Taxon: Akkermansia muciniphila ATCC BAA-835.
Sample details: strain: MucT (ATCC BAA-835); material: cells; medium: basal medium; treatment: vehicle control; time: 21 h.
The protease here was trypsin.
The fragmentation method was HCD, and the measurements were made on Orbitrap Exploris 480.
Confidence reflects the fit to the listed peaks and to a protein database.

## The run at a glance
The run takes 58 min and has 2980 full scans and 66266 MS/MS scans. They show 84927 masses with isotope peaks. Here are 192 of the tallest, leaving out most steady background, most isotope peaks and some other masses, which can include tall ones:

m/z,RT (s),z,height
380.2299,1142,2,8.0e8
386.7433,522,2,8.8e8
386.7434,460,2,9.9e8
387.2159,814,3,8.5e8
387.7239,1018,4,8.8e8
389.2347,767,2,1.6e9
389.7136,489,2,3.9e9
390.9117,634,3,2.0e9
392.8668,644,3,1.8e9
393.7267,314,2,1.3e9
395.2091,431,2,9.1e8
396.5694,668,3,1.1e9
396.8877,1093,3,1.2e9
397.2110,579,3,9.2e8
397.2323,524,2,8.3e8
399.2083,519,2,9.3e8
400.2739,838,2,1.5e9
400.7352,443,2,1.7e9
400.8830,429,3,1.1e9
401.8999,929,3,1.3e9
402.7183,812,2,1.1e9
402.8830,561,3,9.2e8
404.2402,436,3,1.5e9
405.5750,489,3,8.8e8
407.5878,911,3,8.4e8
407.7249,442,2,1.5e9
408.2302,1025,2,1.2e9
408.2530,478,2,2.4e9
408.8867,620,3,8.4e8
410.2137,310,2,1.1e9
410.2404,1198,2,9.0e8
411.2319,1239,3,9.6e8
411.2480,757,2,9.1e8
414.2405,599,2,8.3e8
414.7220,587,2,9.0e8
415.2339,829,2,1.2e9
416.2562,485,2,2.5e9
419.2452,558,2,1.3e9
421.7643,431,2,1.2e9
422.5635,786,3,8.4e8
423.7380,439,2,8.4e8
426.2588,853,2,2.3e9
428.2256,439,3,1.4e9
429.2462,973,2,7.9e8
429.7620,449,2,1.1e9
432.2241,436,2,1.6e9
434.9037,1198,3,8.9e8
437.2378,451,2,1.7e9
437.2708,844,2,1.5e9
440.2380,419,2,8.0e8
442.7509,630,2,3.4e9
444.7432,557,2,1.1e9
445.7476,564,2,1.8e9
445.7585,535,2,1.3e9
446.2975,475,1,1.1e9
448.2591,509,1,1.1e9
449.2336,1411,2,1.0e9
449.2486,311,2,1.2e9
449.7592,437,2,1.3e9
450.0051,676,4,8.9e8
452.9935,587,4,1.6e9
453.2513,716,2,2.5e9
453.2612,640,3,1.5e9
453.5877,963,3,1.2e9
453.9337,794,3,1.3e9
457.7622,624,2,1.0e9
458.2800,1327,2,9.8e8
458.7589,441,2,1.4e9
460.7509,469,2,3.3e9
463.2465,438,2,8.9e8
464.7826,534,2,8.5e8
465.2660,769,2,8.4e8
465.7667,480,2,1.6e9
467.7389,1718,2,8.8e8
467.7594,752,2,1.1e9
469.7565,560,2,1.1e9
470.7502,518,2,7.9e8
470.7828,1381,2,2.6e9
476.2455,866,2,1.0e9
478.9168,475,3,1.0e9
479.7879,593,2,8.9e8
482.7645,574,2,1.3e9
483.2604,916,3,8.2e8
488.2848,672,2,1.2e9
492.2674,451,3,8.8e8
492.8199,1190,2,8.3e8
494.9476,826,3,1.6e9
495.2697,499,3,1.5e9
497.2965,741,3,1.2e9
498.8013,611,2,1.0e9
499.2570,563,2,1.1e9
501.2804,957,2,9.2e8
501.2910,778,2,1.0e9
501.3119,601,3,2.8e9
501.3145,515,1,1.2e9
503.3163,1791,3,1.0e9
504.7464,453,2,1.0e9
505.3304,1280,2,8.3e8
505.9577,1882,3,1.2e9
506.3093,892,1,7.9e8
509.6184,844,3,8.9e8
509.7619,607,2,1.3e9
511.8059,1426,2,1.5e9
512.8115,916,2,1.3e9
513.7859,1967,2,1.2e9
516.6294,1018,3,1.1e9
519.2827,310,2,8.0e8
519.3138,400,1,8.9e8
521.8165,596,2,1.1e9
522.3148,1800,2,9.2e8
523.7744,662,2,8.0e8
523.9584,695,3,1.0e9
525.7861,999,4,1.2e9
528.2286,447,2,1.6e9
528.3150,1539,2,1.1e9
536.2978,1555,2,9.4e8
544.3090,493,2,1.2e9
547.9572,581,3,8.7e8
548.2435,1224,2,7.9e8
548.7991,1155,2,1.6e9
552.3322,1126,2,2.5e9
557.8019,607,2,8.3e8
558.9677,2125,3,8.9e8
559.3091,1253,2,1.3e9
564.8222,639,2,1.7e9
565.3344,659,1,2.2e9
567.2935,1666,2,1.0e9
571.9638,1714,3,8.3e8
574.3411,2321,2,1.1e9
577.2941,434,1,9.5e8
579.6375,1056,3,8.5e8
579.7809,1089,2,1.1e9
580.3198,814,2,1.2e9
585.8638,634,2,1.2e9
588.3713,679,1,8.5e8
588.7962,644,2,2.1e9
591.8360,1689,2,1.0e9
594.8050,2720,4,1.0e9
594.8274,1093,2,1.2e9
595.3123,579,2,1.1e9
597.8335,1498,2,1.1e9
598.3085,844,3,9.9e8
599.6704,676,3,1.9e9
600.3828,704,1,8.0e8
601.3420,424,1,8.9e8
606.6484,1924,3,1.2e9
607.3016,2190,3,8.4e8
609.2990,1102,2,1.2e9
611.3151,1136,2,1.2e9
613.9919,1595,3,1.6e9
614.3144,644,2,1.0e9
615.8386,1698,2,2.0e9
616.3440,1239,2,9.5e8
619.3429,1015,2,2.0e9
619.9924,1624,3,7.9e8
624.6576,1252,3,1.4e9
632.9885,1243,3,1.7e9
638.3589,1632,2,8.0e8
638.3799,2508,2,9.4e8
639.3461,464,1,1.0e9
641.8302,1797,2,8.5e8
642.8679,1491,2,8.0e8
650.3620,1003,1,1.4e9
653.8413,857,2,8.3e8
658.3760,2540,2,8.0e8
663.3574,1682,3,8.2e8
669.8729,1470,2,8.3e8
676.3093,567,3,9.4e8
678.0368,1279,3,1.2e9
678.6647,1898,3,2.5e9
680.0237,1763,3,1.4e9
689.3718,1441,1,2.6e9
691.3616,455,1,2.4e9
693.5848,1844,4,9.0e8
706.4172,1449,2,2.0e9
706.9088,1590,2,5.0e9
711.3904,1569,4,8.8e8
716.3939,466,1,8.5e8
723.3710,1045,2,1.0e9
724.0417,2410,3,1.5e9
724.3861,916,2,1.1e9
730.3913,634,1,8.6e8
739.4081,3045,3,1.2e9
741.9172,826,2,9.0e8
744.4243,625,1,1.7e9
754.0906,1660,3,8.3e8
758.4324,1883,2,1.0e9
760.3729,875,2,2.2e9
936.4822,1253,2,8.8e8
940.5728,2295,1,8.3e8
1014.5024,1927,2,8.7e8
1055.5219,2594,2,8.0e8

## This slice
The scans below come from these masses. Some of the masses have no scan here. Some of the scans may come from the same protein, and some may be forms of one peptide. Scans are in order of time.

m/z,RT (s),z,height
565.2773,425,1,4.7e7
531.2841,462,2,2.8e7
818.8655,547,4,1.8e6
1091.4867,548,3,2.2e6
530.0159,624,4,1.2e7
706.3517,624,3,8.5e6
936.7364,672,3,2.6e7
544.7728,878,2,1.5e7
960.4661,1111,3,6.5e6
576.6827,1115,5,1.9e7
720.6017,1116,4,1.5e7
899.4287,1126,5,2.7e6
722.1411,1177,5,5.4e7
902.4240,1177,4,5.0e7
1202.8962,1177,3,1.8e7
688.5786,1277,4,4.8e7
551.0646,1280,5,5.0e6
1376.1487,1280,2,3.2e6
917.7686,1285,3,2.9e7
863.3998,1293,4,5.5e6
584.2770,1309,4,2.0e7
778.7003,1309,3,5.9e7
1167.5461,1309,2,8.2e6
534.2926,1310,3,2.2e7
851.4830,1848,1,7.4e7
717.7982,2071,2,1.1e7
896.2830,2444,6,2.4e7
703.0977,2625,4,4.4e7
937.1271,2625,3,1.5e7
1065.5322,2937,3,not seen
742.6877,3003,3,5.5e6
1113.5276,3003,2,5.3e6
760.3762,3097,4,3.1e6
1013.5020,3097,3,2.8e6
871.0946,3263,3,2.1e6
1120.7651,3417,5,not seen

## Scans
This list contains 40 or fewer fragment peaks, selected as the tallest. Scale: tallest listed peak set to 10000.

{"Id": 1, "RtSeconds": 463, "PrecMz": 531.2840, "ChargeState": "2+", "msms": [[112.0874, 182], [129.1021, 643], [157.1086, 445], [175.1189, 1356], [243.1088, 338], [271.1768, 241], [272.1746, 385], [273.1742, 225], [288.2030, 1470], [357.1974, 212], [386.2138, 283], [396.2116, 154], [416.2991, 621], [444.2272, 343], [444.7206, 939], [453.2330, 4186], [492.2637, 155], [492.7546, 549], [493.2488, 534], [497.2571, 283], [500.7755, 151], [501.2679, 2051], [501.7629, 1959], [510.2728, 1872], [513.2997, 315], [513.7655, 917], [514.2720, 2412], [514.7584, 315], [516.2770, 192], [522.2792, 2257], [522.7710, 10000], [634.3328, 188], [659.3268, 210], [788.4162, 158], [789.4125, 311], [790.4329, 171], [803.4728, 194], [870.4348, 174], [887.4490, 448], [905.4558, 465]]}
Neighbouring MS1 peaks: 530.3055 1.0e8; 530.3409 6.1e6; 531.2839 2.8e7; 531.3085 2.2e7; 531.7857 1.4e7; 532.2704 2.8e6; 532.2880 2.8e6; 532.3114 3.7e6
Peptide: RESFRPNR
Confidence: 0.80
From: Uncharacterized protein (Amuc_1129, B2UR70), if the peptide is right
Matched peaks: 522.7710 precursor-NH3++, 453.2330 y7++, 522.2792 precursor-H2O++, 175.1189 y1, 444.7206 y7-NH3++, 905.4558 y7, 887.4490 b7, 157.1086 y1-H2O, 444.2272 b7++, 386.2138 y3, 659.3268 b5-NH3, 112.0874 immonium R-NH3

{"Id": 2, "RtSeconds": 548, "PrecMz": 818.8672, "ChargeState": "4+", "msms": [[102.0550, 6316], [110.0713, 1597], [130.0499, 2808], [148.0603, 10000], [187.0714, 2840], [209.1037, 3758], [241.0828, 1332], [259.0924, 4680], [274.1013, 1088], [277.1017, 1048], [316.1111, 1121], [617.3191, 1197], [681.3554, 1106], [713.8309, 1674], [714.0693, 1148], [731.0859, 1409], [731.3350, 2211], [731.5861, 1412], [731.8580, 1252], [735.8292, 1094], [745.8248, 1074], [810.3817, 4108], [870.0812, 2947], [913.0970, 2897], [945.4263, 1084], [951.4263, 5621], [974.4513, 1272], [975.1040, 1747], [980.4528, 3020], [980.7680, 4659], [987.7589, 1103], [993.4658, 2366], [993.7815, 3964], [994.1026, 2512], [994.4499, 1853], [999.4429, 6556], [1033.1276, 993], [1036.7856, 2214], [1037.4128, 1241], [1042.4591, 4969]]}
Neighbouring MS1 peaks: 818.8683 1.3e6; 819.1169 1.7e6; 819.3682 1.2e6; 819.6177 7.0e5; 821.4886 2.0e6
Peptide: HAQKAALQQQEKTSSPEEERDSEEDSGEE
Confidence: 0.90
From: Uncharacterized protein (Amuc_1129, B2UR70)
Matched peaks: 148.0603 y1, 999.4429 b27+++, 102.0550 immonium E, 951.4263 b25+++, 1042.4591 b28+++, 259.0924 y2-H2O, 209.1037 b2, 980.4528 b26+++, 870.0812 b23+++, 913.0970 b24+++, 187.0714 internal GE, 130.0499 y1-H2O, 110.0713 immonium H, 617.3191 b11++, 316.1111 y3-H2O, 681.3554 b12++, 274.1013 internal SGE, 277.1017 y2

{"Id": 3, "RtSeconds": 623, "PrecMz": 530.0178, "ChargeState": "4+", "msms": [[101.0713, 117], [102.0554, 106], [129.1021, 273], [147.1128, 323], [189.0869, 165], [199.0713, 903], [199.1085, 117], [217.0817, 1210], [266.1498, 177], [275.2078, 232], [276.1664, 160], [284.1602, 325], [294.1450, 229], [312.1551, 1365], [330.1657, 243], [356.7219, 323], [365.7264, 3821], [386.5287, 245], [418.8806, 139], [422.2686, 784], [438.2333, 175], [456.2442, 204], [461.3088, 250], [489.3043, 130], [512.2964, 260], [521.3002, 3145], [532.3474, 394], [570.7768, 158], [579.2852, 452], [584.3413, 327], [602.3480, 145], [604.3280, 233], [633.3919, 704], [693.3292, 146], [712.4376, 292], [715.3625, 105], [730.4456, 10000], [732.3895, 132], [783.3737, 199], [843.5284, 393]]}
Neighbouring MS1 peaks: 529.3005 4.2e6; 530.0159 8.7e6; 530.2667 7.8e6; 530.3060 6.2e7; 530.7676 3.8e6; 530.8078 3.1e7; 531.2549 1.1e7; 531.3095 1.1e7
Peptide: NKKGGGSEDRQPMQDAASLK
Confidence: 0.90
From: Uncharacterized protein (Amuc_1129, B2UR70)
Matched peaks: 579.2852 b11++, 147.1128 y1, 129.1021 y1-H2O, 386.5287 b11+++, 604.3280 y6, 570.7768 b11-NH3++, 693.3292 b13++, 418.8806 b12+++, 732.3895 y7, 489.3043 y5, 101.0713 immonium Q, 102.0554 immonium E, 715.3625 y7-NH3
Further peaks fit a co-eluting peptide: ESIPTASVKK, 2+, precursor 530.30. Ions: 217.0817 b2, 275.2078 y2, 330.1657 b3, 461.3088 y4, 532.3474 y5, 633.3919 y6, 730.4456 y7, 843.5284 y8

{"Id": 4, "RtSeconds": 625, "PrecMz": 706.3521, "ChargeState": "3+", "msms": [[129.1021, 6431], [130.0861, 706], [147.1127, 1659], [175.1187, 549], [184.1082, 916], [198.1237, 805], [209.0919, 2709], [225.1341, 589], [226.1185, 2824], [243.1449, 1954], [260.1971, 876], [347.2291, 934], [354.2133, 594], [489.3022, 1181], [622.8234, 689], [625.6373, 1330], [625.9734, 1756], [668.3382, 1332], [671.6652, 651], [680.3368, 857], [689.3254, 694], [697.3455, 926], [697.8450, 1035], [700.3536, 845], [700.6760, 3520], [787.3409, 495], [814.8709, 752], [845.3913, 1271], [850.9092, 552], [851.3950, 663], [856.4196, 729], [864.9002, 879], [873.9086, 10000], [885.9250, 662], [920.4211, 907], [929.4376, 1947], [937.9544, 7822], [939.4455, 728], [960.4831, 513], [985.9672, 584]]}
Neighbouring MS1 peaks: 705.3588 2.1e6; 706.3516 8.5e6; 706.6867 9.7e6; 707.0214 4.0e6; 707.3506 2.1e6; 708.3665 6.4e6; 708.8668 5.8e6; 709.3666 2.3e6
Peptide: NKKGGGSEDRQPMQDAASLK
Confidence: 0.99
From: Uncharacterized protein (Amuc_1129, B2UR70)
Matched peaks: 873.9086 y17++, 937.9544 y18++, 129.1021 y1-H2O, 700.6760 precursor-NH3+++, 226.1185 b2-NH3, 243.1449 b2, 929.4376 b18++, 625.9734 y18+++ 13C, 147.1127 y1, 668.3382 y19+++, 625.6373 y18+++, 845.3913 y16++, 489.3022 y5, 347.2291 y3, 920.4211 b18-H2O++, 864.9002 y17-H2O++, 260.1971 y2, 680.3368 y12++, 700.3536 precursor-H2O+++, 814.8709 b15++, 130.0861 y1-NH3, 622.8234 y11++, 354.2133 b3-NH3, 225.1341 b2-H2O, 985.9672 b19++, 960.4831 y9

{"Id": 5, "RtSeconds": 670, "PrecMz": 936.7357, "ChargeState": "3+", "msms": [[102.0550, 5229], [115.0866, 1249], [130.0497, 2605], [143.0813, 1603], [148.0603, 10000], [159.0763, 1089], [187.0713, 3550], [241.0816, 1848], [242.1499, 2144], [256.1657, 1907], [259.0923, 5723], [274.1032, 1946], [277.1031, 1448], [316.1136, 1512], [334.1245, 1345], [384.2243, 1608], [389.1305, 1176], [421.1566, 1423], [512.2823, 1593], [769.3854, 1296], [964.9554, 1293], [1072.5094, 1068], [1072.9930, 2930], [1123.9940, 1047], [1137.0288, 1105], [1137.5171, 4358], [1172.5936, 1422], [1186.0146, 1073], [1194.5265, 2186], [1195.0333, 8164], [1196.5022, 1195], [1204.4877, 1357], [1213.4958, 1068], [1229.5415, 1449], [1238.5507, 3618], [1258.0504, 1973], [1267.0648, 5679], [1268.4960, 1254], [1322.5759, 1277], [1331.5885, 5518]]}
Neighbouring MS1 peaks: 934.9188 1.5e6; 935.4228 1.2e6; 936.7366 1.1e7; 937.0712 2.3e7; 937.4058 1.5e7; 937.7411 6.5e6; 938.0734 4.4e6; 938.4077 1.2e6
Peptide: AALQQQEKTSSPEEERDSEEDSGEE
Confidence: 0.99
From: Uncharacterized protein (Amuc_1129, B2UR70)
Matched peaks: 148.0603 y1, 259.0923 y2-H2O, 102.0550 immonium E, 187.0713 internal GE, 130.0497 y1-H2O, 1194.5265 b21++, 242.1499 internal LQ, 1258.0504 b23-NH3++, 274.1032 internal SGE, 256.1657 b3, 384.2243 b4, 143.0813 b2, 512.2823 b5, 316.1136 y3-H2O, 277.1031 y2, 421.1566 y4, 1172.5936 b11, 1204.4877 y21-NH3++, 334.1245 y3, 769.3854 b7, 115.0866 a2, 389.1305 internal EDSG, 159.0763 internal GE-CO, 1186.0146 b21-NH3++

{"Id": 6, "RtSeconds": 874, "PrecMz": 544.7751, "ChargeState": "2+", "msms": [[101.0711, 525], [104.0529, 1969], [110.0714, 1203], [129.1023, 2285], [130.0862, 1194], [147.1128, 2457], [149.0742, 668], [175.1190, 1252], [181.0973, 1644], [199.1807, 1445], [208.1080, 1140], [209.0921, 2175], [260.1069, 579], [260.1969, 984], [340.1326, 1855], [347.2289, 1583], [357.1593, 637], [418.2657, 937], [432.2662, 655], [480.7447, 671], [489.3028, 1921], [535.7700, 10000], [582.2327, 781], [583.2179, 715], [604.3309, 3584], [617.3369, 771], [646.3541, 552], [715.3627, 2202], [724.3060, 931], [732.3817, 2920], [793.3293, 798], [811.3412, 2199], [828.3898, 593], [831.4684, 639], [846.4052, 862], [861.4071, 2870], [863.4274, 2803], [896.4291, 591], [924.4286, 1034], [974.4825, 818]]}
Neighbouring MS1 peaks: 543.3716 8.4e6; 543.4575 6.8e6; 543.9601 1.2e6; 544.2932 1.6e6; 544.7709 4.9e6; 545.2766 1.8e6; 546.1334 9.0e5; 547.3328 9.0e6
Against scan 4, this peptide measures about 1028.50 Da lighter. The peaks in common include scan 4's y1, y2, y3 and y5.
Peptide: QPMQDAASLK
Confidence: 0.99
From: Uncharacterized protein (Amuc_1129, B2UR70)
Matched peaks: 535.7700 precursor-H2O++, 604.3309 y6, 732.3817 y7, 863.4274 y8, 147.1128 y1, 129.1023 y1-H2O, 715.3627 y7-NH3, 811.3412 b8-H2O, 209.0921 b2-NH3, 104.0529 immonium M, 489.3028 y5, 340.1326 b3-NH3, 347.2289 y3, 130.0862 y1-NH3, 208.1080 b2-H2O, 924.4286 b9-H2O, 260.1969 y2, 418.2657 y4, 724.3060 b7-H2O, 846.4052 y8-NH3, 582.2327 b5-H2O, 583.2179 b5-NH3, 480.7447 y9++, 357.1593 b3, 260.1069 internal MQ, 101.0711 a1

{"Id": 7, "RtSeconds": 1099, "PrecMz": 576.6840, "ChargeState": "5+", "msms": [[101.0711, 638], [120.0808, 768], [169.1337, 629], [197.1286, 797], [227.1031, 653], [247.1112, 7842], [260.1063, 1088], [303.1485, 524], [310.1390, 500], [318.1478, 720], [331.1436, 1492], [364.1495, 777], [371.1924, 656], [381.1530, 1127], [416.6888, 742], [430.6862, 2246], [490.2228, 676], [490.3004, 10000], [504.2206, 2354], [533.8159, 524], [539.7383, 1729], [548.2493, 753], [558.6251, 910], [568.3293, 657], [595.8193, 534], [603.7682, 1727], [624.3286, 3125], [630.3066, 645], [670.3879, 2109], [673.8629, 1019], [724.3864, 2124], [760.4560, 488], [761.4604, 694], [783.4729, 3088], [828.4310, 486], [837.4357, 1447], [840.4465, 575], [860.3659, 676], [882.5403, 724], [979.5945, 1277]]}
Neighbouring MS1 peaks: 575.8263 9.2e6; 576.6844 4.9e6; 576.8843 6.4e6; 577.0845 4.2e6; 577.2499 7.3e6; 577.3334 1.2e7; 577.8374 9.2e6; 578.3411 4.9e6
Peptide: HEQHGGDVFAQPETVGGASEGPFNKRK
Confidence: 0.90
From: Uncharacterized protein (Amuc_1129, B2UR70)
Matched peaks: 624.3286 y12++, 504.2206 b9++, 430.6862 b8++, 724.3864 y14++, 539.7383 b10++, 603.7682 b11++, 837.4357 y16++, 381.1530 b7++, 673.8629 y13++, 558.6251 y16+++, 120.0808 immonium F, 860.3659 b8, 101.0711 immonium Q, 595.8193 y11++, 828.4310 y16-H2O++
Further peaks fit a co-eluting peptide: SSPVISVSHLK, 2+, precursor 577.33. Ions: 371.1924 b4, 670.3879 y6, 783.4729 y7, 882.5403 y8, 979.5945 y9

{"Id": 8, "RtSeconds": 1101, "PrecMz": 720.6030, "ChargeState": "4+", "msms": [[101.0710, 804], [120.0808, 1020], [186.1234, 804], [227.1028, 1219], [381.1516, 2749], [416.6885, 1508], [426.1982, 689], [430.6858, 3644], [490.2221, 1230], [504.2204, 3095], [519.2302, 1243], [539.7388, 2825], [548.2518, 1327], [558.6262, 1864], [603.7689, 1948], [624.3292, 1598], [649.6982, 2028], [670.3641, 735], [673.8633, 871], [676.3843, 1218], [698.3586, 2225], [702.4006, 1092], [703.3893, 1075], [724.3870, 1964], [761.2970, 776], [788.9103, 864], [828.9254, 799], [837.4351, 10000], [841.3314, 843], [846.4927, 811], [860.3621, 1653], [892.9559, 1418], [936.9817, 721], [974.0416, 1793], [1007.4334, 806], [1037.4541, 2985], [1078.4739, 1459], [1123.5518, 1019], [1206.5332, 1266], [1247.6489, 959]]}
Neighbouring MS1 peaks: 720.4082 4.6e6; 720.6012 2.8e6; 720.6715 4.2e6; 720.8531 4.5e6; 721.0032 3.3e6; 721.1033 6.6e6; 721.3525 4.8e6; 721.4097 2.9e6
Same neutral mass as scan 7, in a different charge state and at about the same time. Shared peaks include that scan's b9++, b10++, b11++, y12++, y13++, y14++, y16++ and y16+++.
Peptide: HEQHGGDVFAQPETVGGASEGPFNKRK
Confidence: 0.90
From: Uncharacterized protein (Amuc_1129, B2UR70)
Matched peaks: 837.4351 y16++, 430.6858 b8++, 504.2204 b9++, 1037.4541 b21-NH3++, 539.7388 b10++, 381.1516 b7++, 724.3870 y14++, 603.7689 b11++, 558.6262 y16+++, 860.3621 b8, 624.3292 y12++, 1078.4739 b10, 892.9559 y17-NH3++, 1206.5332 b11, 227.1028 internal PE, 120.0808 immonium F, 1247.6489 y12, 673.8633 y13++, 788.9103 y15++, 846.4927 y7, 1007.4334 b9, 101.0710 immonium Q, 828.9254 y16-NH3++, 761.2970 b7, 936.9817 y18++, 426.1982 internal AQPE

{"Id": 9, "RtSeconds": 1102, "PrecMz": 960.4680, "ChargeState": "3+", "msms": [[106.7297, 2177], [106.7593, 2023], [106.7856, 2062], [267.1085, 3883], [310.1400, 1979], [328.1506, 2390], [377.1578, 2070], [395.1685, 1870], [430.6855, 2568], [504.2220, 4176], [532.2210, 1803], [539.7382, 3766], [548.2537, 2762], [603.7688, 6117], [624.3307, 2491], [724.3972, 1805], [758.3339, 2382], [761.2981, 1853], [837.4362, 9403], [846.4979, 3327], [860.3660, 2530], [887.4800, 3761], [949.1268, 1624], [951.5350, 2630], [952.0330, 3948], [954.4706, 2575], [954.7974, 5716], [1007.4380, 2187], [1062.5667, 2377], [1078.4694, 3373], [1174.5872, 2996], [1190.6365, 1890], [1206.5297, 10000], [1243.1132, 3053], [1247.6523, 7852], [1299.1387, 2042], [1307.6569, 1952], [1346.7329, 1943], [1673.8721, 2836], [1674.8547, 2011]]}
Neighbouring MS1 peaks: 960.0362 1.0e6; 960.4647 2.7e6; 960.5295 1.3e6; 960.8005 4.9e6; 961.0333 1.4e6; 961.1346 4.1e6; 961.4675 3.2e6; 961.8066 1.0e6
Same neutral mass as scan 8, in a different charge state and at about the same time. Shared peaks include scan 8's b10++, b11, b11++, y7, y12, y12++, y14++ and y16++.
Peptide: HEQHGGDVFAQPETVGGASEGPFNKRK
Confidence: 0.99
From: Uncharacterized protein (Amuc_1129, B2UR70)
Matched peaks: 1206.5297 b11, 837.4362 y16++, 1247.6523 y12, 603.7688 b11++, 954.7974 precursor-NH3+++, 504.2220 b9++, 267.1085 b2, 539.7382 b10++, 1078.4694 b10, 846.4979 y7, 1243.1132 y24++, 1174.5872 y23++, 1673.8721 y16, 954.4706 precursor-H2O+++, 430.6855 b8++, 860.3660 b8, 624.3307 y12++, 328.1506 internal PET, 758.3339 b14-H2O++, 1062.5667 y9, 1007.4380 b9, 377.1578 b3-H2O, 310.1400 internal PET-H2O, 1346.7329 y13, 1190.6365 y11, 395.1685 b3, 761.2981 b7, 724.3972 y14++, 532.2210 b4

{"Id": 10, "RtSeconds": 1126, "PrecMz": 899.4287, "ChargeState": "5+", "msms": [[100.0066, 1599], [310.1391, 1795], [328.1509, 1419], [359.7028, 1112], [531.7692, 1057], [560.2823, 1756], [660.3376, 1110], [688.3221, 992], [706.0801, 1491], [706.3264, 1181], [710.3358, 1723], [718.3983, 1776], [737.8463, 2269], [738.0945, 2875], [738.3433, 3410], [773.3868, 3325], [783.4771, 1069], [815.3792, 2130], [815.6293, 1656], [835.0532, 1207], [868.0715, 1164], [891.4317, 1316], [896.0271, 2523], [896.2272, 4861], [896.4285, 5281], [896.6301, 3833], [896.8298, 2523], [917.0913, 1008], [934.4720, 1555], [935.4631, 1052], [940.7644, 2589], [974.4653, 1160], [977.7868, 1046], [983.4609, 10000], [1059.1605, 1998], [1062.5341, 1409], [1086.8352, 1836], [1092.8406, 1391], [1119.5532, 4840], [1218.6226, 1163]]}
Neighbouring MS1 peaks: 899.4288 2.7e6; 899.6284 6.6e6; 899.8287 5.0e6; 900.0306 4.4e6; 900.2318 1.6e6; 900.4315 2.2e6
Peptide: ESFRPNRNAEQQERHEQHGGDVFAQPETVGGASEGPFNKR
Confidence: 0.90
From: Uncharacterized protein (Amuc_1129, B2UR70)
Matched peaks: 983.4609 b25+++, 896.4285 precursor-NH3^5 13C2, 896.2272 precursor-NH3^5 13C, 1119.5532 y11, 896.6301 precursor-NH3^5 13C3, 773.3868 y15++, 940.7644 b24+++, 896.0271 precursor-NH3^5, 310.1391 internal PET-H2O, 718.3983 y6, 560.2823 y11++, 934.4720 y8, 328.1509 internal PET, 1062.5341 y10, 835.0532 b21+++, 868.0715 b22+++, 1218.6226 y12, 359.7028 y6++, 660.3376 y13++, 531.7692 y10++, 917.0913 b23+++

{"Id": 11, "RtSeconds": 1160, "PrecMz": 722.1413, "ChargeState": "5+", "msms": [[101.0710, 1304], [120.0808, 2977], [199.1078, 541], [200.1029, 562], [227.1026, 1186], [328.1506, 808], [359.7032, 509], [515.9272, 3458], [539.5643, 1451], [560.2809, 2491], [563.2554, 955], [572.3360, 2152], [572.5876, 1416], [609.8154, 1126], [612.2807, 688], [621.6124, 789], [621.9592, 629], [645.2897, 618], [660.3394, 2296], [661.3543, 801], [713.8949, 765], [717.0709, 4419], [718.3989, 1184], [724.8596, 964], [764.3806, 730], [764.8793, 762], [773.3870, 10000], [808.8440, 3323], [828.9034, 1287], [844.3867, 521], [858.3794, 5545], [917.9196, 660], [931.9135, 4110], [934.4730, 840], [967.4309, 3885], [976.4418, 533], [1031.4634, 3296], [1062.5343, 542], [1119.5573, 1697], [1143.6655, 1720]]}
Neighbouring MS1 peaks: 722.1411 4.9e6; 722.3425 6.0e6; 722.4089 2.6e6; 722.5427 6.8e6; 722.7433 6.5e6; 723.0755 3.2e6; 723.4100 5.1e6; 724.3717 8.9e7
Compared with scan 10, the neutral mass is about 886.44 Da lighter. Recurring here: that scan's y6, y6++, y8, y10, y11, y11++, y13++ and y15++. Shifted by that mass, divided by the ion's charge: that scan's b21+++ to 539.5643 (b14+++ here), b22+++ to 572.5876 (b15+++ here), b23+++ to 621.6124 (b16+++ here), b24+++ to 645.2897 (b17+++ here).
Peptide: NAEQQERHEQHGGDVFAQPETVGGASEGPFNKR
Confidence: 0.90
From: Uncharacterized protein (Amuc_1129, B2UR70)
Matched peaks: 773.3870 y15++, 858.3794 b15++, 931.9135 b16++, 967.4309 b17++, 515.9272 y15+++, 808.8440 b14++, 1031.4634 b18++, 120.0808 immonium F, 560.2809 y11++, 660.3394 y13++, 1119.5573 y11, 539.5643 b14+++, 572.5876 b15+++, 101.0710 immonium Q, 828.9034 y16-NH3++, 227.1026 internal PE, 718.3989 y6, 609.8154 y12++, 724.8596 y14++, 934.4730 y8, 328.1506 internal PET, 621.6124 b16+++, 764.8793 y15-NH3++, 764.3806 y15-H2O++, 645.2897 b17+++, 200.1029 internal AQ, 1062.5343 y10, 199.1078 internal PE-CO, 359.7032 y6++

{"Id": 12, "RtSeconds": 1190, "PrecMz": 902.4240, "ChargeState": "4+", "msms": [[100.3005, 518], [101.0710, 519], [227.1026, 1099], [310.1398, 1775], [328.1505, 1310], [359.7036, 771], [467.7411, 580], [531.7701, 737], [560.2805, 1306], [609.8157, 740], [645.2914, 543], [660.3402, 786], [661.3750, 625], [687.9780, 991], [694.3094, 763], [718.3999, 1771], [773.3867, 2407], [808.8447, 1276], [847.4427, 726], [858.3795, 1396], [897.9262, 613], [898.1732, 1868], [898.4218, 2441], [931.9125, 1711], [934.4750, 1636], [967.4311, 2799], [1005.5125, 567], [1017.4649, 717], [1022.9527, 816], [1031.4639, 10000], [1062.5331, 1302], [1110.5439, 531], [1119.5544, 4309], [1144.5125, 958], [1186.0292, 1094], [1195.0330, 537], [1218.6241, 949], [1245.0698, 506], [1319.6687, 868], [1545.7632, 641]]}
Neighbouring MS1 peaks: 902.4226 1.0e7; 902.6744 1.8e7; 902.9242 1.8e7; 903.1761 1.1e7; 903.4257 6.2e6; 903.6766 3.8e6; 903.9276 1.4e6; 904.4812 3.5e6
The same neutral mass as scan 11, at another charge. The peaks in common include scan 11's y6++, y8, y10, y11, y11++, y12++, y13++ and y15++.
Peptide: NAEQQERHEQHGGDVFAQPETVGGASEGPFNKR
Confidence: 0.90
From: Uncharacterized protein (Amuc_1129, B2UR70)
Matched peaks: 1031.4639 b18++, 1119.5544 y11, 967.4311 b17++, 898.4218 precursor-NH3++++ 13C, 773.3867 y15++, 898.1732 precursor-NH3++++, 310.1398 internal PET-H2O, 718.3999 y6, 931.9125 b16++, 934.4750 y8, 858.3795 b15++, 328.1505 internal PET, 560.2805 y11++, 1062.5331 y10, 808.8447 b14++, 227.1026 internal PE, 1186.0292 b21-H2O++, 687.9780 b18+++, 1144.5125 b20++, 1218.6241 y12, 1319.6687 y13, 1022.9527 b18-NH3++, 660.3402 y13++, 359.7036 y6++, 694.3094 b11++, 609.8157 y12++, 531.7701 y10++, 847.4427 y7, 1545.7632 y15, 661.3750 y5, 897.9262 precursor-H2O++++, 467.7411 y8++, 1005.5125 y9, 645.2914 b17+++, 1195.0330 b21++, 1110.5439 y22++, 101.0710 immonium Q

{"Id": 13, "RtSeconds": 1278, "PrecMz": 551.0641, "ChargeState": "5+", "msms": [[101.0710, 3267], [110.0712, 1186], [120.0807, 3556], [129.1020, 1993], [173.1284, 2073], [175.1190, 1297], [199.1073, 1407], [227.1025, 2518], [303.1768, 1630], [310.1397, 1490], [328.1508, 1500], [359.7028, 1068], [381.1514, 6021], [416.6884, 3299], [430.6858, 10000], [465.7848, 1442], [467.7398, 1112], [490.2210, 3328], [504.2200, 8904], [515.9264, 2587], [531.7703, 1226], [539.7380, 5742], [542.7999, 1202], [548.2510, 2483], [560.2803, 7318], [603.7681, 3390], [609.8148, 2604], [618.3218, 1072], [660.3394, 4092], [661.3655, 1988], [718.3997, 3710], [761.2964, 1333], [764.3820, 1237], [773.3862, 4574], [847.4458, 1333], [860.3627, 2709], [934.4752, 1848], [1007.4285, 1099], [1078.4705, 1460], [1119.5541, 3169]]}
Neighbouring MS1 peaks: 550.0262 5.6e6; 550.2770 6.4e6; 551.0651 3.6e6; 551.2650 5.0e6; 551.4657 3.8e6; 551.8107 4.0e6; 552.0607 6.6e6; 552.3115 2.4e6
Against scan 9, the neutral mass is about 128.10 Da lighter. Recurring here: that scan's b7, b8, b8++, b9, b9++, b10, b10++ and b11++. Shifted by that mass, divided by the ion's charge: that scan's y7 to 718.3997 (y6 here), y9 to 934.4752 (y8 here), y12 to 1119.5541 (y11 here), y12++ to 560.2803 (y11++ here), y14++ to 660.3394 (y13++ here).
Peptide: HEQHGGDVFAQPETVGGASEGPFNKR
Confidence: 0.99
From: Uncharacterized protein (Amuc_1129, B2UR70)
Matched peaks: 430.6858 b8++, 504.2200 b9++, 560.2803 y11++, 381.1514 b7++, 539.7380 b10++, 773.3862 y15++, 660.3394 y13++, 718.3997 y6, 120.0807 immonium F, 603.7681 b11++, 101.0710 immonium Q, 1119.5541 y11, 860.3627 b8, 609.8148 y12++, 515.9264 y15+++, 227.1025 internal PE, 934.4752 y8, 328.1508 internal PET, 310.1397 internal PET-H2O, 1078.4705 b10, 199.1073 internal PE-CO, 761.2964 b7, 847.4458 y7, 175.1190 y1, 764.3820 y15-H2O++, 531.7703 y10++, 110.0712 immonium H, 467.7398 y8++, 1007.4285 b9, 359.7028 y6++

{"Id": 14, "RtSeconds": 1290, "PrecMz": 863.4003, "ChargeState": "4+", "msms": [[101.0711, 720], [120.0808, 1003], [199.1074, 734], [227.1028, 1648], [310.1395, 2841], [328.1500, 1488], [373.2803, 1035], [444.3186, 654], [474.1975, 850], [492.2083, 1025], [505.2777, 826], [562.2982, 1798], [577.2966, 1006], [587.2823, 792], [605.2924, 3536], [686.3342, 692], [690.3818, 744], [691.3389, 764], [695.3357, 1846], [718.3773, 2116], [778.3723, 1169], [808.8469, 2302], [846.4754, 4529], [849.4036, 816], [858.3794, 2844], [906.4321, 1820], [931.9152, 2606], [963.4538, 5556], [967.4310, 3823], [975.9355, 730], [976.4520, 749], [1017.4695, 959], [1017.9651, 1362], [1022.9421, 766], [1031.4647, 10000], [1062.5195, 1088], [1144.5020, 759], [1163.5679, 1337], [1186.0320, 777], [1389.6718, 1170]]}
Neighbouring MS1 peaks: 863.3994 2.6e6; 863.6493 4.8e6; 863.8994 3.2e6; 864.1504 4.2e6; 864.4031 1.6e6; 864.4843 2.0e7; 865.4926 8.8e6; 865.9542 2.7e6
Compared with scan 12, the neutral mass is about 156.09 Da lighter. Recurring here: that scan's b14++, b15++, b16++, b17++, b18++ and b20++. Shifted by that mass: scan 12's y5 to 505.2777 (y4 here), y6 to 562.2982 (y5 here), y7 to 691.3389 (y6 here), y8 to 778.3723 (y7 here), y9 to 849.4036 (y8 here).
Peptide: NAEQQERHEQHGGDVFAQPETVGGASEGPFNK
Confidence: 0.90
From: Uncharacterized protein (Amuc_1129, B2UR70)
Matched peaks: 1031.4647 b18++, 963.4538 y10, 967.4310 b17++, 858.3794 b15++, 310.1395 internal PET-H2O, 931.9152 b16++, 808.8469 b14++, 695.3357 y14++, 906.4321 y9, 562.2982 y5, 227.1028 internal PE, 328.1500 internal PET, 1163.5679 y12, 1389.6718 y14, 778.3723 y7, 1062.5195 y11, 120.0808 immonium F, 505.2777 y4, 849.4036 y8, 1186.0320 b21-H2O++, 1022.9421 b18-NH3++, 691.3389 y6, 1144.5020 b20++, 199.1074 internal PE-CO, 101.0711 immonium Q, 686.3342 y14-H2O++

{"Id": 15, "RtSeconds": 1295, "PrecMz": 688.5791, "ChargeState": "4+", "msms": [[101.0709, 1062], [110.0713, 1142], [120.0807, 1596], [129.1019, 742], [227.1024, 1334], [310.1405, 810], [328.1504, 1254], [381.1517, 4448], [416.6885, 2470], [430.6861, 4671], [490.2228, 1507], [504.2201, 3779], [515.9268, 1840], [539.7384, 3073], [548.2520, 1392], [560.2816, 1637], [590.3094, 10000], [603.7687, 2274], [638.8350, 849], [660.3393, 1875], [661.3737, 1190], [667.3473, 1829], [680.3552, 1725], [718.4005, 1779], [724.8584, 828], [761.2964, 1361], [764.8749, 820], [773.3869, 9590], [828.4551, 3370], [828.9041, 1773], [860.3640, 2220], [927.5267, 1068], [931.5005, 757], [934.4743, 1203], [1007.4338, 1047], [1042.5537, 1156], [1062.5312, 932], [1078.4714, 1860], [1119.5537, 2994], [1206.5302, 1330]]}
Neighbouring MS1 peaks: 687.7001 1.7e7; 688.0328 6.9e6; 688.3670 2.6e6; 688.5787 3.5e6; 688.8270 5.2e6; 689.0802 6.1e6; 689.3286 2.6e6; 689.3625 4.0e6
Same neutral mass as scan 13, at another charge and at about the same time. Recurring here: that scan's b11++, y6, y8, y11, y11++, y13++, y15++ and y15+++.
Peptide: HEQHGGDVFAQPETVGGASEGPFNKR
Confidence: 0.90
From: Uncharacterized protein (Amuc_1129, B2UR70)
Matched peaks: 773.3869 y15++, 430.6861 b8++, 381.1517 b7++, 504.2201 b9++, 539.7384 b10++, 1119.5537 y11, 603.7687 b11++, 860.3640 b8, 660.3393 y13++, 1078.4714 b10, 515.9268 y15+++, 718.4005 y6, 828.9041 y16-NH3++, 560.2816 y11++, 120.0807 immonium F, 761.2964 b7, 227.1024 internal PE, 1206.5302 b11, 328.1504 internal PET, 934.4743 y8, 661.3737 y5, 110.0713 immonium H, 101.0709 immonium Q, 1007.4338 b9, 1062.5312 y10, 724.8584 y14++, 764.8749 y15-NH3++, 310.1405 internal PET-H2O

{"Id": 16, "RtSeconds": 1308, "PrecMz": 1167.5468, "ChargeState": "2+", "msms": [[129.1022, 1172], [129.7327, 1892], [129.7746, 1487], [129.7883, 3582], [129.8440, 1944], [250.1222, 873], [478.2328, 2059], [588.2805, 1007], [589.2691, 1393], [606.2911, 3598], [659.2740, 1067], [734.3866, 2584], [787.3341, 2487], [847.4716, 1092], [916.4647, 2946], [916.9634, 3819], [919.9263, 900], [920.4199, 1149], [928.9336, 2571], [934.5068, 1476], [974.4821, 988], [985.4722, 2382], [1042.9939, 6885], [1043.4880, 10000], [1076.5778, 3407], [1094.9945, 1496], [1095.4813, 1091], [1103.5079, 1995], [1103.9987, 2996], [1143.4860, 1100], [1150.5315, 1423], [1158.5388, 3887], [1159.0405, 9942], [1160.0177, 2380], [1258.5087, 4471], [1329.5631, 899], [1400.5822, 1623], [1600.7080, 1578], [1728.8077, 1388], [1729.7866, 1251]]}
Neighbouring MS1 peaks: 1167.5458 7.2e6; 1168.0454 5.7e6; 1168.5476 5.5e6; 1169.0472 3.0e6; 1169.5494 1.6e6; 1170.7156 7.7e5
Peptide: GGGSEDRQPMQDAASLKQLDCK
Confidence: 0.99
From: Uncharacterized protein (Amuc_1129, B2UR70)
Matched peaks: 1043.4880 b20++ 13C, 1159.0405 precursor-NH3++, 1042.9939 b20++, 1258.5087 b12, 1158.5388 precursor-H2O++, 916.9634 y16++ 13C, 606.2911 y5, 1076.5778 y10, 916.4647 y16++, 734.3866 y6, 928.9336 b18++, 787.3341 b8, 985.4722 b19++, 478.2328 y4, 1400.5822 b14, 1600.7080 b16, 934.5068 y8, 589.2691 y5-NH3, 1728.8077 b17, 129.1022 y1-H2O, 920.4199 b18-NH3++, 1143.4860 b11, 847.4716 y7, 659.2740 b7, 588.2805 y5-H2O, 919.9263 b18-H2O++, 1329.5631 b13, 250.1222 y2

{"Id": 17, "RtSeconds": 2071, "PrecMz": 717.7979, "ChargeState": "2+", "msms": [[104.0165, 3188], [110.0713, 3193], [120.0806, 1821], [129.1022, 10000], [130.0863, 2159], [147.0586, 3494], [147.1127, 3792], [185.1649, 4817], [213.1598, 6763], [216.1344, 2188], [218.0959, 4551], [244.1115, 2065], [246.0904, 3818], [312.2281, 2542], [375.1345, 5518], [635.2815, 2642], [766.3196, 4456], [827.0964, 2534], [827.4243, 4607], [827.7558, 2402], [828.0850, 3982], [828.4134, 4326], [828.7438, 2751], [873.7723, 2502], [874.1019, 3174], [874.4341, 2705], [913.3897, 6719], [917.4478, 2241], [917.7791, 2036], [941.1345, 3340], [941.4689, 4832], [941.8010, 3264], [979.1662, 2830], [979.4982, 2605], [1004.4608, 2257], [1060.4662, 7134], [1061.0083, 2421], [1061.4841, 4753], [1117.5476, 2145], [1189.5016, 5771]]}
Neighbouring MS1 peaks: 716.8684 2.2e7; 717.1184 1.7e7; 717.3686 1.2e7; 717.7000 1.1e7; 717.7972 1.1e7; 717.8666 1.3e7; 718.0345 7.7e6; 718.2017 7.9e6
Peptide: C(pam)AEFFMMEEAR
Confidence: 0.70
From: Uncharacterized protein (Amuc_1129, B2UR70), if the peptide is right
Matched peaks: 1060.4662 y8, 913.3897 y7, 1189.5016 y9, 375.1345 b3, 218.0959 a2, 766.3196 y6, 246.0904 b2, 147.0586 a1, 635.2815 y5, 120.0806 immonium F

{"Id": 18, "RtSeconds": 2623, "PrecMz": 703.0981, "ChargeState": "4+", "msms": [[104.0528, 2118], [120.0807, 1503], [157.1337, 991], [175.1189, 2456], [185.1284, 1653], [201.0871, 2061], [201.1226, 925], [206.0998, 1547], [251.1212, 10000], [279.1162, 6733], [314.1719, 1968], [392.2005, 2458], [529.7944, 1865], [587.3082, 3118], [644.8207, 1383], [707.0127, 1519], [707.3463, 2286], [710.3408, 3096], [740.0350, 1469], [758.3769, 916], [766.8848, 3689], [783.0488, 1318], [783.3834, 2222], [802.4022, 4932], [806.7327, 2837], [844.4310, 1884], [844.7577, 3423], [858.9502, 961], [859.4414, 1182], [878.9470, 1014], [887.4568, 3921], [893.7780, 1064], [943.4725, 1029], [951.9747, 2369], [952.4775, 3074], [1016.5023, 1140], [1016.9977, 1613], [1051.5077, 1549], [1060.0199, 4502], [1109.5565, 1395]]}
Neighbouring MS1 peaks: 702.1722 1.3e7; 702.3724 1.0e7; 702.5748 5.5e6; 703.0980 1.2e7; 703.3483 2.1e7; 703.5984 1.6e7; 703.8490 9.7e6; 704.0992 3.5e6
Peptide: MFLAEVSEEGLALMDDQTAREAARR
Confidence: 0.99
From: Uncharacterized protein (Amuc_1129, B2UR70)
Matched peaks: 251.1212 a2, 279.1162 b2, 802.4022 y14++, 1060.0199 y19++, 887.4568 y16++, 766.8848 y13++, 587.3082 y10++, 710.3408 y12++, 952.4775 y17++ 13C, 806.7327 y22+++, 392.2005 b3, 175.1189 y1, 951.9747 y17++, 707.3463 y19+++ 13C, 783.3834 y21+++ 13C, 104.0528 immonium M, 201.0871 internal AE, 314.1719 internal LAE, 844.4310 y23+++, 529.7944 y9++, 185.1284 internal LA, 1016.9977 y18++ 13C, 1051.5077 y19-NH3++, 707.0127 y19+++, 120.0807 immonium F, 740.0350 y20+++, 1109.5565 y20++, 644.8207 y11++, 783.0488 y21+++, 1016.5023 y18++, 943.4725 y17-NH3++, 878.9470 y16-NH3++, 157.1337 internal LA-CO, 858.9502 y15++, 758.3769 y13-NH3++

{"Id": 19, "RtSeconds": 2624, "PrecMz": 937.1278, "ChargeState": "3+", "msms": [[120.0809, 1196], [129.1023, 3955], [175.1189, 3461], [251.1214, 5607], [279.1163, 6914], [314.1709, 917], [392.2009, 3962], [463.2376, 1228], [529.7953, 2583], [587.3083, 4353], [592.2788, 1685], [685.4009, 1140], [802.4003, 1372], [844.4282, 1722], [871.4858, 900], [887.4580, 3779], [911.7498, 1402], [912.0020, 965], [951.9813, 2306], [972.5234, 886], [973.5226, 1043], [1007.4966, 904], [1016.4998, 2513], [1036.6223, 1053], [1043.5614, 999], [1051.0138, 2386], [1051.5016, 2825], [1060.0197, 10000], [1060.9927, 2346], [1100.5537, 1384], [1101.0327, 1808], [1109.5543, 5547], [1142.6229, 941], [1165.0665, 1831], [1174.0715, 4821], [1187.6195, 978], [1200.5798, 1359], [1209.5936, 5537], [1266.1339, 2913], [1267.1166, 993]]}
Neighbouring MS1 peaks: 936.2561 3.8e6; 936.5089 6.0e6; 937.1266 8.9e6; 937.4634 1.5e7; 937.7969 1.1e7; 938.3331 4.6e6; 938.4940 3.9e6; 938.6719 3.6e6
The same neutral mass as scan 18, in a different charge state and at about the same time. Shared peaks include that scan's y10++, y14++, y16++, y17++, y18++, y19++, y20++ and y23+++.
Peptide: MFLAEVSEEGLALMDDQTAREAARR
Confidence: 0.99
From: Uncharacterized protein (Amuc_1129, B2UR70)
Matched peaks: 1060.0197 y19++, 279.1163 b2, 251.1214 a2, 1109.5543 y20++, 1209.5936 y22++, 1174.0715 y21++, 587.3083 y10++, 392.2009 b3, 887.4580 y16++, 175.1189 y1, 1266.1339 y23++, 1051.5016 y19-NH3++, 529.7953 y9++, 1016.4998 y18++, 1051.0138 y19-H2O++, 951.9813 y17++, 1165.0665 y21-H2O++, 1101.0327 y20-NH3++, 844.4282 y23+++, 592.2788 b5, 1100.5537 y20-H2O++, 802.4003 y14++, 1200.5798 y22-H2O++, 463.2376 b4, 120.0809 immonium F, 314.1709 internal LAE, 1007.4966 y18-H2O++

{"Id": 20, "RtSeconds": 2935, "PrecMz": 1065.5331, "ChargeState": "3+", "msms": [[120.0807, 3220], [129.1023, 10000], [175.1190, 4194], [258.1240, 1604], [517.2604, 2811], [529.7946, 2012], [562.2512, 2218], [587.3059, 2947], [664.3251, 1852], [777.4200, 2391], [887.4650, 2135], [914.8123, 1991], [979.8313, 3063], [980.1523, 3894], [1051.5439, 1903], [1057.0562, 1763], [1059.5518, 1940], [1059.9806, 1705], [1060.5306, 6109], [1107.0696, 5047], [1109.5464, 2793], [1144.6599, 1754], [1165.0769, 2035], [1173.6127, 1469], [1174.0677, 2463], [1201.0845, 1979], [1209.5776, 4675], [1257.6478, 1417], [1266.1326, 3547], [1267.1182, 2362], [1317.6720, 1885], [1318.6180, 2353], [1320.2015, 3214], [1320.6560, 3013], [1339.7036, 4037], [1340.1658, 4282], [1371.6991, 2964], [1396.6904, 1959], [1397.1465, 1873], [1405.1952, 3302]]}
Compared with scan 18, this peptide measures about 385.21 Da heavier. Recurring here: scan 18's y1, y9++, y10++, y16++ and y20++. Moved by the same mass: scan 18's b2 to 664.3251 (b5 here), b3 to 777.4200 (b6 here).
Peptide: AWKMFLAEVSEEGLALMDDQTAREAARR
Confidence: 0.90
From: Uncharacterized protein (Amuc_1129, B2UR70)
Matched peaks: 1209.5776 y22++, 175.1190 y1, 1266.1326 y23++, 1405.1952 y25++, 120.0807 immonium F, 587.3059 y10++, 517.2604 b4, 1109.5464 y20++, 1174.0677 y21++, 777.4200 b6, 887.4650 y16++, 1165.0769 y21-H2O++, 529.7946 y9++, 1201.0845 y22-NH3++, 1396.6904 y25-NH3++, 1059.5518 b9-NH3, 1397.1465 b25++, 664.3251 b5, 1059.9806 b19-H2O++, 258.1240 b2, 1173.6127 y10

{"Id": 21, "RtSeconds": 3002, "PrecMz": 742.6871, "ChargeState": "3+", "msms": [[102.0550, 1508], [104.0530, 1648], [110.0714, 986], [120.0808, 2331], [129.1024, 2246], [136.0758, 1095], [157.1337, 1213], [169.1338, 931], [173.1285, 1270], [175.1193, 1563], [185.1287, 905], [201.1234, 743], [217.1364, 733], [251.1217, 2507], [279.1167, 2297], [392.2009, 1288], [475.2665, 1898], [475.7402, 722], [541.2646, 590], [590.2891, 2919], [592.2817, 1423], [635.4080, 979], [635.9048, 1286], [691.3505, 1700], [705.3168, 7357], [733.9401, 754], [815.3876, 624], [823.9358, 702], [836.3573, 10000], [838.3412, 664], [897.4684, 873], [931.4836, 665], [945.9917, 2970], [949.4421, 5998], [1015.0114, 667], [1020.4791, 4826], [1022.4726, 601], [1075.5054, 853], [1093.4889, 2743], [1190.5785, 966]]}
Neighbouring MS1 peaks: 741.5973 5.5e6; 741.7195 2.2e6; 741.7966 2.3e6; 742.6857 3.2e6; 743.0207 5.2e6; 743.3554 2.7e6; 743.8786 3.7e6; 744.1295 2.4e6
Compared with scan 19, the neutral mass is about 583.32 Da lighter. Shared peaks include that scan's b2, b3, b5 and y1.
Peptide: MFLAEVSEEGLALMDDQTAR
Confidence: 0.99
From: Uncharacterized protein (Amuc_1129, B2UR70)
Matched peaks: 836.3573 y7, 705.3168 y6, 949.4421 y8, 1020.4791 y9, 590.2891 y5, 1093.4889 b10, 251.1217 a2, 120.0808 immonium F, 279.1167 b2, 475.2665 y4, 691.3505 b6, 104.0530 immonium M, 175.1193 y1, 102.0550 immonium E, 592.2817 b5, 392.2009 b3, 157.1337 internal LA-CO, 1190.5785 y11, 185.1287 internal LA

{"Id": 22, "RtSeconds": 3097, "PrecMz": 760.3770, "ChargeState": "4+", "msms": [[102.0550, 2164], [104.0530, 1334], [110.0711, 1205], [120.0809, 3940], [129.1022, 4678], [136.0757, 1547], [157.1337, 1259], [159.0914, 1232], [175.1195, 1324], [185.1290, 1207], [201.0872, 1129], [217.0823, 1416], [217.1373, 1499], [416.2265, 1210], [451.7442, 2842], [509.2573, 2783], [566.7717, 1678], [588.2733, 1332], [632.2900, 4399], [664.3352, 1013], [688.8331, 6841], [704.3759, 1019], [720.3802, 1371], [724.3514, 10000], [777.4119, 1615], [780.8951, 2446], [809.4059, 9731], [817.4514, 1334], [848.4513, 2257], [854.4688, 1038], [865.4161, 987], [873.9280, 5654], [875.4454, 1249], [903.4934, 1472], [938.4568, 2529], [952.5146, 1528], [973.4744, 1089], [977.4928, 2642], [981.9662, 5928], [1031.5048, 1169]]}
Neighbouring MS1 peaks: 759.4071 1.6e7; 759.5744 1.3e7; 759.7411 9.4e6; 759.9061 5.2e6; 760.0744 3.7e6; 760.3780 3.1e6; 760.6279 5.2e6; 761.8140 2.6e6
Compared with scan 20, the neutral mass is about 156.10 Da lighter. Recurring here: that scan's b5, b6 and y1. Moved by the same mass, divided by the ion's charge: that scan's y9++ to 451.7442 (y8++ here), y10++ to 509.2573 (y9++ here), y16++ to 809.4059 (y15++ here), y20++ to 1031.5048 (y19++ here).
Peptide: AWKMFLAEVSEEGLALMDDQTAREAAR
Confidence: 0.99
From: Uncharacterized protein (Amuc_1129, B2UR70)
Matched peaks: 724.3514 y13++, 809.4059 y15++, 688.8331 y12++, 981.9662 y18++, 873.9280 y16++, 632.2900 y11++, 120.0809 immonium F, 451.7442 y8++, 509.2573 y9++, 977.4928 b8, 938.4568 y17++, 780.8951 y14++, 848.4513 b7, 102.0550 immonium E, 566.7717 y10++, 777.4119 b6, 217.0823 internal SE, 104.0530 immonium M, 175.1195 y1, 157.1337 internal LA-CO, 159.0914 immonium W, 185.1290 internal LA, 1031.5048 y19++, 201.0872 internal AE, 664.3352 b5, 865.4161 y16-NH3++

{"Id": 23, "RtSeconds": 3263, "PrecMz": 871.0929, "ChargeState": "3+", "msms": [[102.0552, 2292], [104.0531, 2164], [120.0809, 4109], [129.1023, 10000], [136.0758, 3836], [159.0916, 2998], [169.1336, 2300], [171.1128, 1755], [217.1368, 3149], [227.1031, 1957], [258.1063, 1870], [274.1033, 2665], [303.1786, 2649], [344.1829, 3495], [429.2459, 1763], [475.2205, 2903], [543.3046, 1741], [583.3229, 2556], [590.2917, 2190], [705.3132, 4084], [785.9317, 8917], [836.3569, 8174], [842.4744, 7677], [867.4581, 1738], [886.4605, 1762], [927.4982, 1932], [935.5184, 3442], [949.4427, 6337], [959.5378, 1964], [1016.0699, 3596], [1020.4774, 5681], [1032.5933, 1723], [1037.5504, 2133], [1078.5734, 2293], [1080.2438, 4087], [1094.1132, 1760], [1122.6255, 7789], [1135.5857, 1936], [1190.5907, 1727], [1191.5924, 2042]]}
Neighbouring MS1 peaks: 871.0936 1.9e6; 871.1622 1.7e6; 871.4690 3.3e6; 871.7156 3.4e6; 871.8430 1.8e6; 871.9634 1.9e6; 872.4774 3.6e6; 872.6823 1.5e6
Compared with scan 21, the neutral mass is about 385.22 Da heavier. Recurring here: that scan's y5, y6, y7, y8, y9 and y11.
Peptide: AWKMFLAEVSEEGLALMDDQTAR
Confidence: 0.90
From: Uncharacterized protein (Amuc_1129, B2UR70)
Matched peaks: 836.3569 y7, 949.4427 y8, 1020.4774 y9, 120.0809 immonium F, 705.3132 y6, 159.0916 immonium W, 475.2205 y8++, 102.0552 immonium E, 590.2917 y5, 104.0531 immonium M, 1191.5924 y11 13C, 1190.5907 y11

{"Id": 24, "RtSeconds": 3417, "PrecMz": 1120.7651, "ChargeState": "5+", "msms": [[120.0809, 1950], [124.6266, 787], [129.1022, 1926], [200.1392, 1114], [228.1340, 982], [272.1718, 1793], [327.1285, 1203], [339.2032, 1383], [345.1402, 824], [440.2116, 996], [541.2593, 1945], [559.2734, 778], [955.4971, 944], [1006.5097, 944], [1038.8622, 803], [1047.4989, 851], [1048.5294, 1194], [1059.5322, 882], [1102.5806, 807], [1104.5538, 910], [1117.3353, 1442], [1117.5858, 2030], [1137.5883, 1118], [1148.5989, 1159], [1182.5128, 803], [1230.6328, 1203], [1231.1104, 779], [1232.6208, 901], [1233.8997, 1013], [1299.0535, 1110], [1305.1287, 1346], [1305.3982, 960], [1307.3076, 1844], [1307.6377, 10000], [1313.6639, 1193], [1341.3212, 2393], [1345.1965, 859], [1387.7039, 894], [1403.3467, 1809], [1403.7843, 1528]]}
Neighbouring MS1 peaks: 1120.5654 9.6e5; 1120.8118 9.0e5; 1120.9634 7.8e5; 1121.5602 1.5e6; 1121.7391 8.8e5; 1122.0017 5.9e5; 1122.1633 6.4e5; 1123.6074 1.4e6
Peptide: not identified

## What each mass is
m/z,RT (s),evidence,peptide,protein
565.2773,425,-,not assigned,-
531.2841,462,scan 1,RESFRPNR (uncertain),"Uncharacterized protein (B2UR70), if the peptide is right"
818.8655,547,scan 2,HAQKAALQQQEKTSSPEEERDSEEDSGEE,Uncharacterized protein (B2UR70)
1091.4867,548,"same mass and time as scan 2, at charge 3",HAQKAALQQQEKTSSPEEERDSEEDSGEE,Uncharacterized protein (B2UR70)
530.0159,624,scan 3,NKKGGGSEDRQPMQDAASLK,Uncharacterized protein (B2UR70)
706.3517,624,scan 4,NKKGGGSEDRQPMQDAASLK,Uncharacterized protein (B2UR70)
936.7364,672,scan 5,AALQQQEKTSSPEEERDSEEDSGEE,Uncharacterized protein (B2UR70)
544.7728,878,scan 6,QPMQDAASLK,Uncharacterized protein (B2UR70)
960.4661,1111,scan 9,HEQHGGDVFAQPETVGGASEGPFNKRK,Uncharacterized protein (B2UR70)
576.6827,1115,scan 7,HEQHGGDVFAQPETVGGASEGPFNKRK,Uncharacterized protein (B2UR70)
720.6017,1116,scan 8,HEQHGGDVFAQPETVGGASEGPFNKRK,Uncharacterized protein (B2UR70)
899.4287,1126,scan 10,ESFRPNRNAEQQERHEQHGGDVFAQPETVGGASEGPFNKR,Uncharacterized protein (B2UR70)
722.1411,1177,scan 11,NAEQQERHEQHGGDVFAQPETVGGASEGPFNKR,Uncharacterized protein (B2UR70)
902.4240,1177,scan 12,NAEQQERHEQHGGDVFAQPETVGGASEGPFNKR,Uncharacterized protein (B2UR70)
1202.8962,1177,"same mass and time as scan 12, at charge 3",NAEQQERHEQHGGDVFAQPETVGGASEGPFNKR,Uncharacterized protein (B2UR70)
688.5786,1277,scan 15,HEQHGGDVFAQPETVGGASEGPFNKR,Uncharacterized protein (B2UR70)
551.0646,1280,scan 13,HEQHGGDVFAQPETVGGASEGPFNKR,Uncharacterized protein (B2UR70)
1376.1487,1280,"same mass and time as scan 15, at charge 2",HEQHGGDVFAQPETVGGASEGPFNKR,Uncharacterized protein (B2UR70)
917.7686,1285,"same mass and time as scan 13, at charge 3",HEQHGGDVFAQPETVGGASEGPFNKR,Uncharacterized protein (B2UR70)
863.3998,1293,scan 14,NAEQQERHEQHGGDVFAQPETVGGASEGPFNK,Uncharacterized protein (B2UR70)
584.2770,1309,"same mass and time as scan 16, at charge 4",GGGSEDRQPMQDAASLKQLDCK,Uncharacterized protein (B2UR70)
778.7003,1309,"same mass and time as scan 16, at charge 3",GGGSEDRQPMQDAASLKQLDCK,Uncharacterized protein (B2UR70)
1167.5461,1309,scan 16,GGGSEDRQPMQDAASLKQLDCK,Uncharacterized protein (B2UR70)
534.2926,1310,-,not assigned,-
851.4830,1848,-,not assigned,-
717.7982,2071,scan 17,C(pam)AEFFMMEEAR (uncertain),"Uncharacterized protein (B2UR70), if the peptide is right"
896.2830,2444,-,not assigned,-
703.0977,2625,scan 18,MFLAEVSEEGLALMDDQTAREAARR,Uncharacterized protein (B2UR70)
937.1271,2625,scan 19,MFLAEVSEEGLALMDDQTAREAARR,Uncharacterized protein (B2UR70)
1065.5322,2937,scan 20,AWKMFLAEVSEEGLALMDDQTAREAARR,Uncharacterized protein (B2UR70)
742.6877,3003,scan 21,MFLAEVSEEGLALMDDQTAR,Uncharacterized protein (B2UR70)
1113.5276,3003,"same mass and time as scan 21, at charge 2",MFLAEVSEEGLALMDDQTAR,Uncharacterized protein (B2UR70)
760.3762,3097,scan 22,AWKMFLAEVSEEGLALMDDQTAREAAR,Uncharacterized protein (B2UR70)
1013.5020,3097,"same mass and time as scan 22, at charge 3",AWKMFLAEVSEEGLALMDDQTAREAAR,Uncharacterized protein (B2UR70)
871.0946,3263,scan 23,AWKMFLAEVSEEGLALMDDQTAR,Uncharacterized protein (B2UR70)
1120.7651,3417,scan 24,not assigned,-

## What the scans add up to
- Scans 2, 3, 4, 5, 6, 7, 8, 9, 10, 11, 12, 13, 14, 15, 16, 18, 19, 20, 21, 22 and 23: 15 peptides of Uncharacterized protein (Amuc_1129, B2UR70). These scans cover residues 126-166, 171-195, 201-228 and 245-273 of its 273 residues. Scans 1 and 17 may belong here too.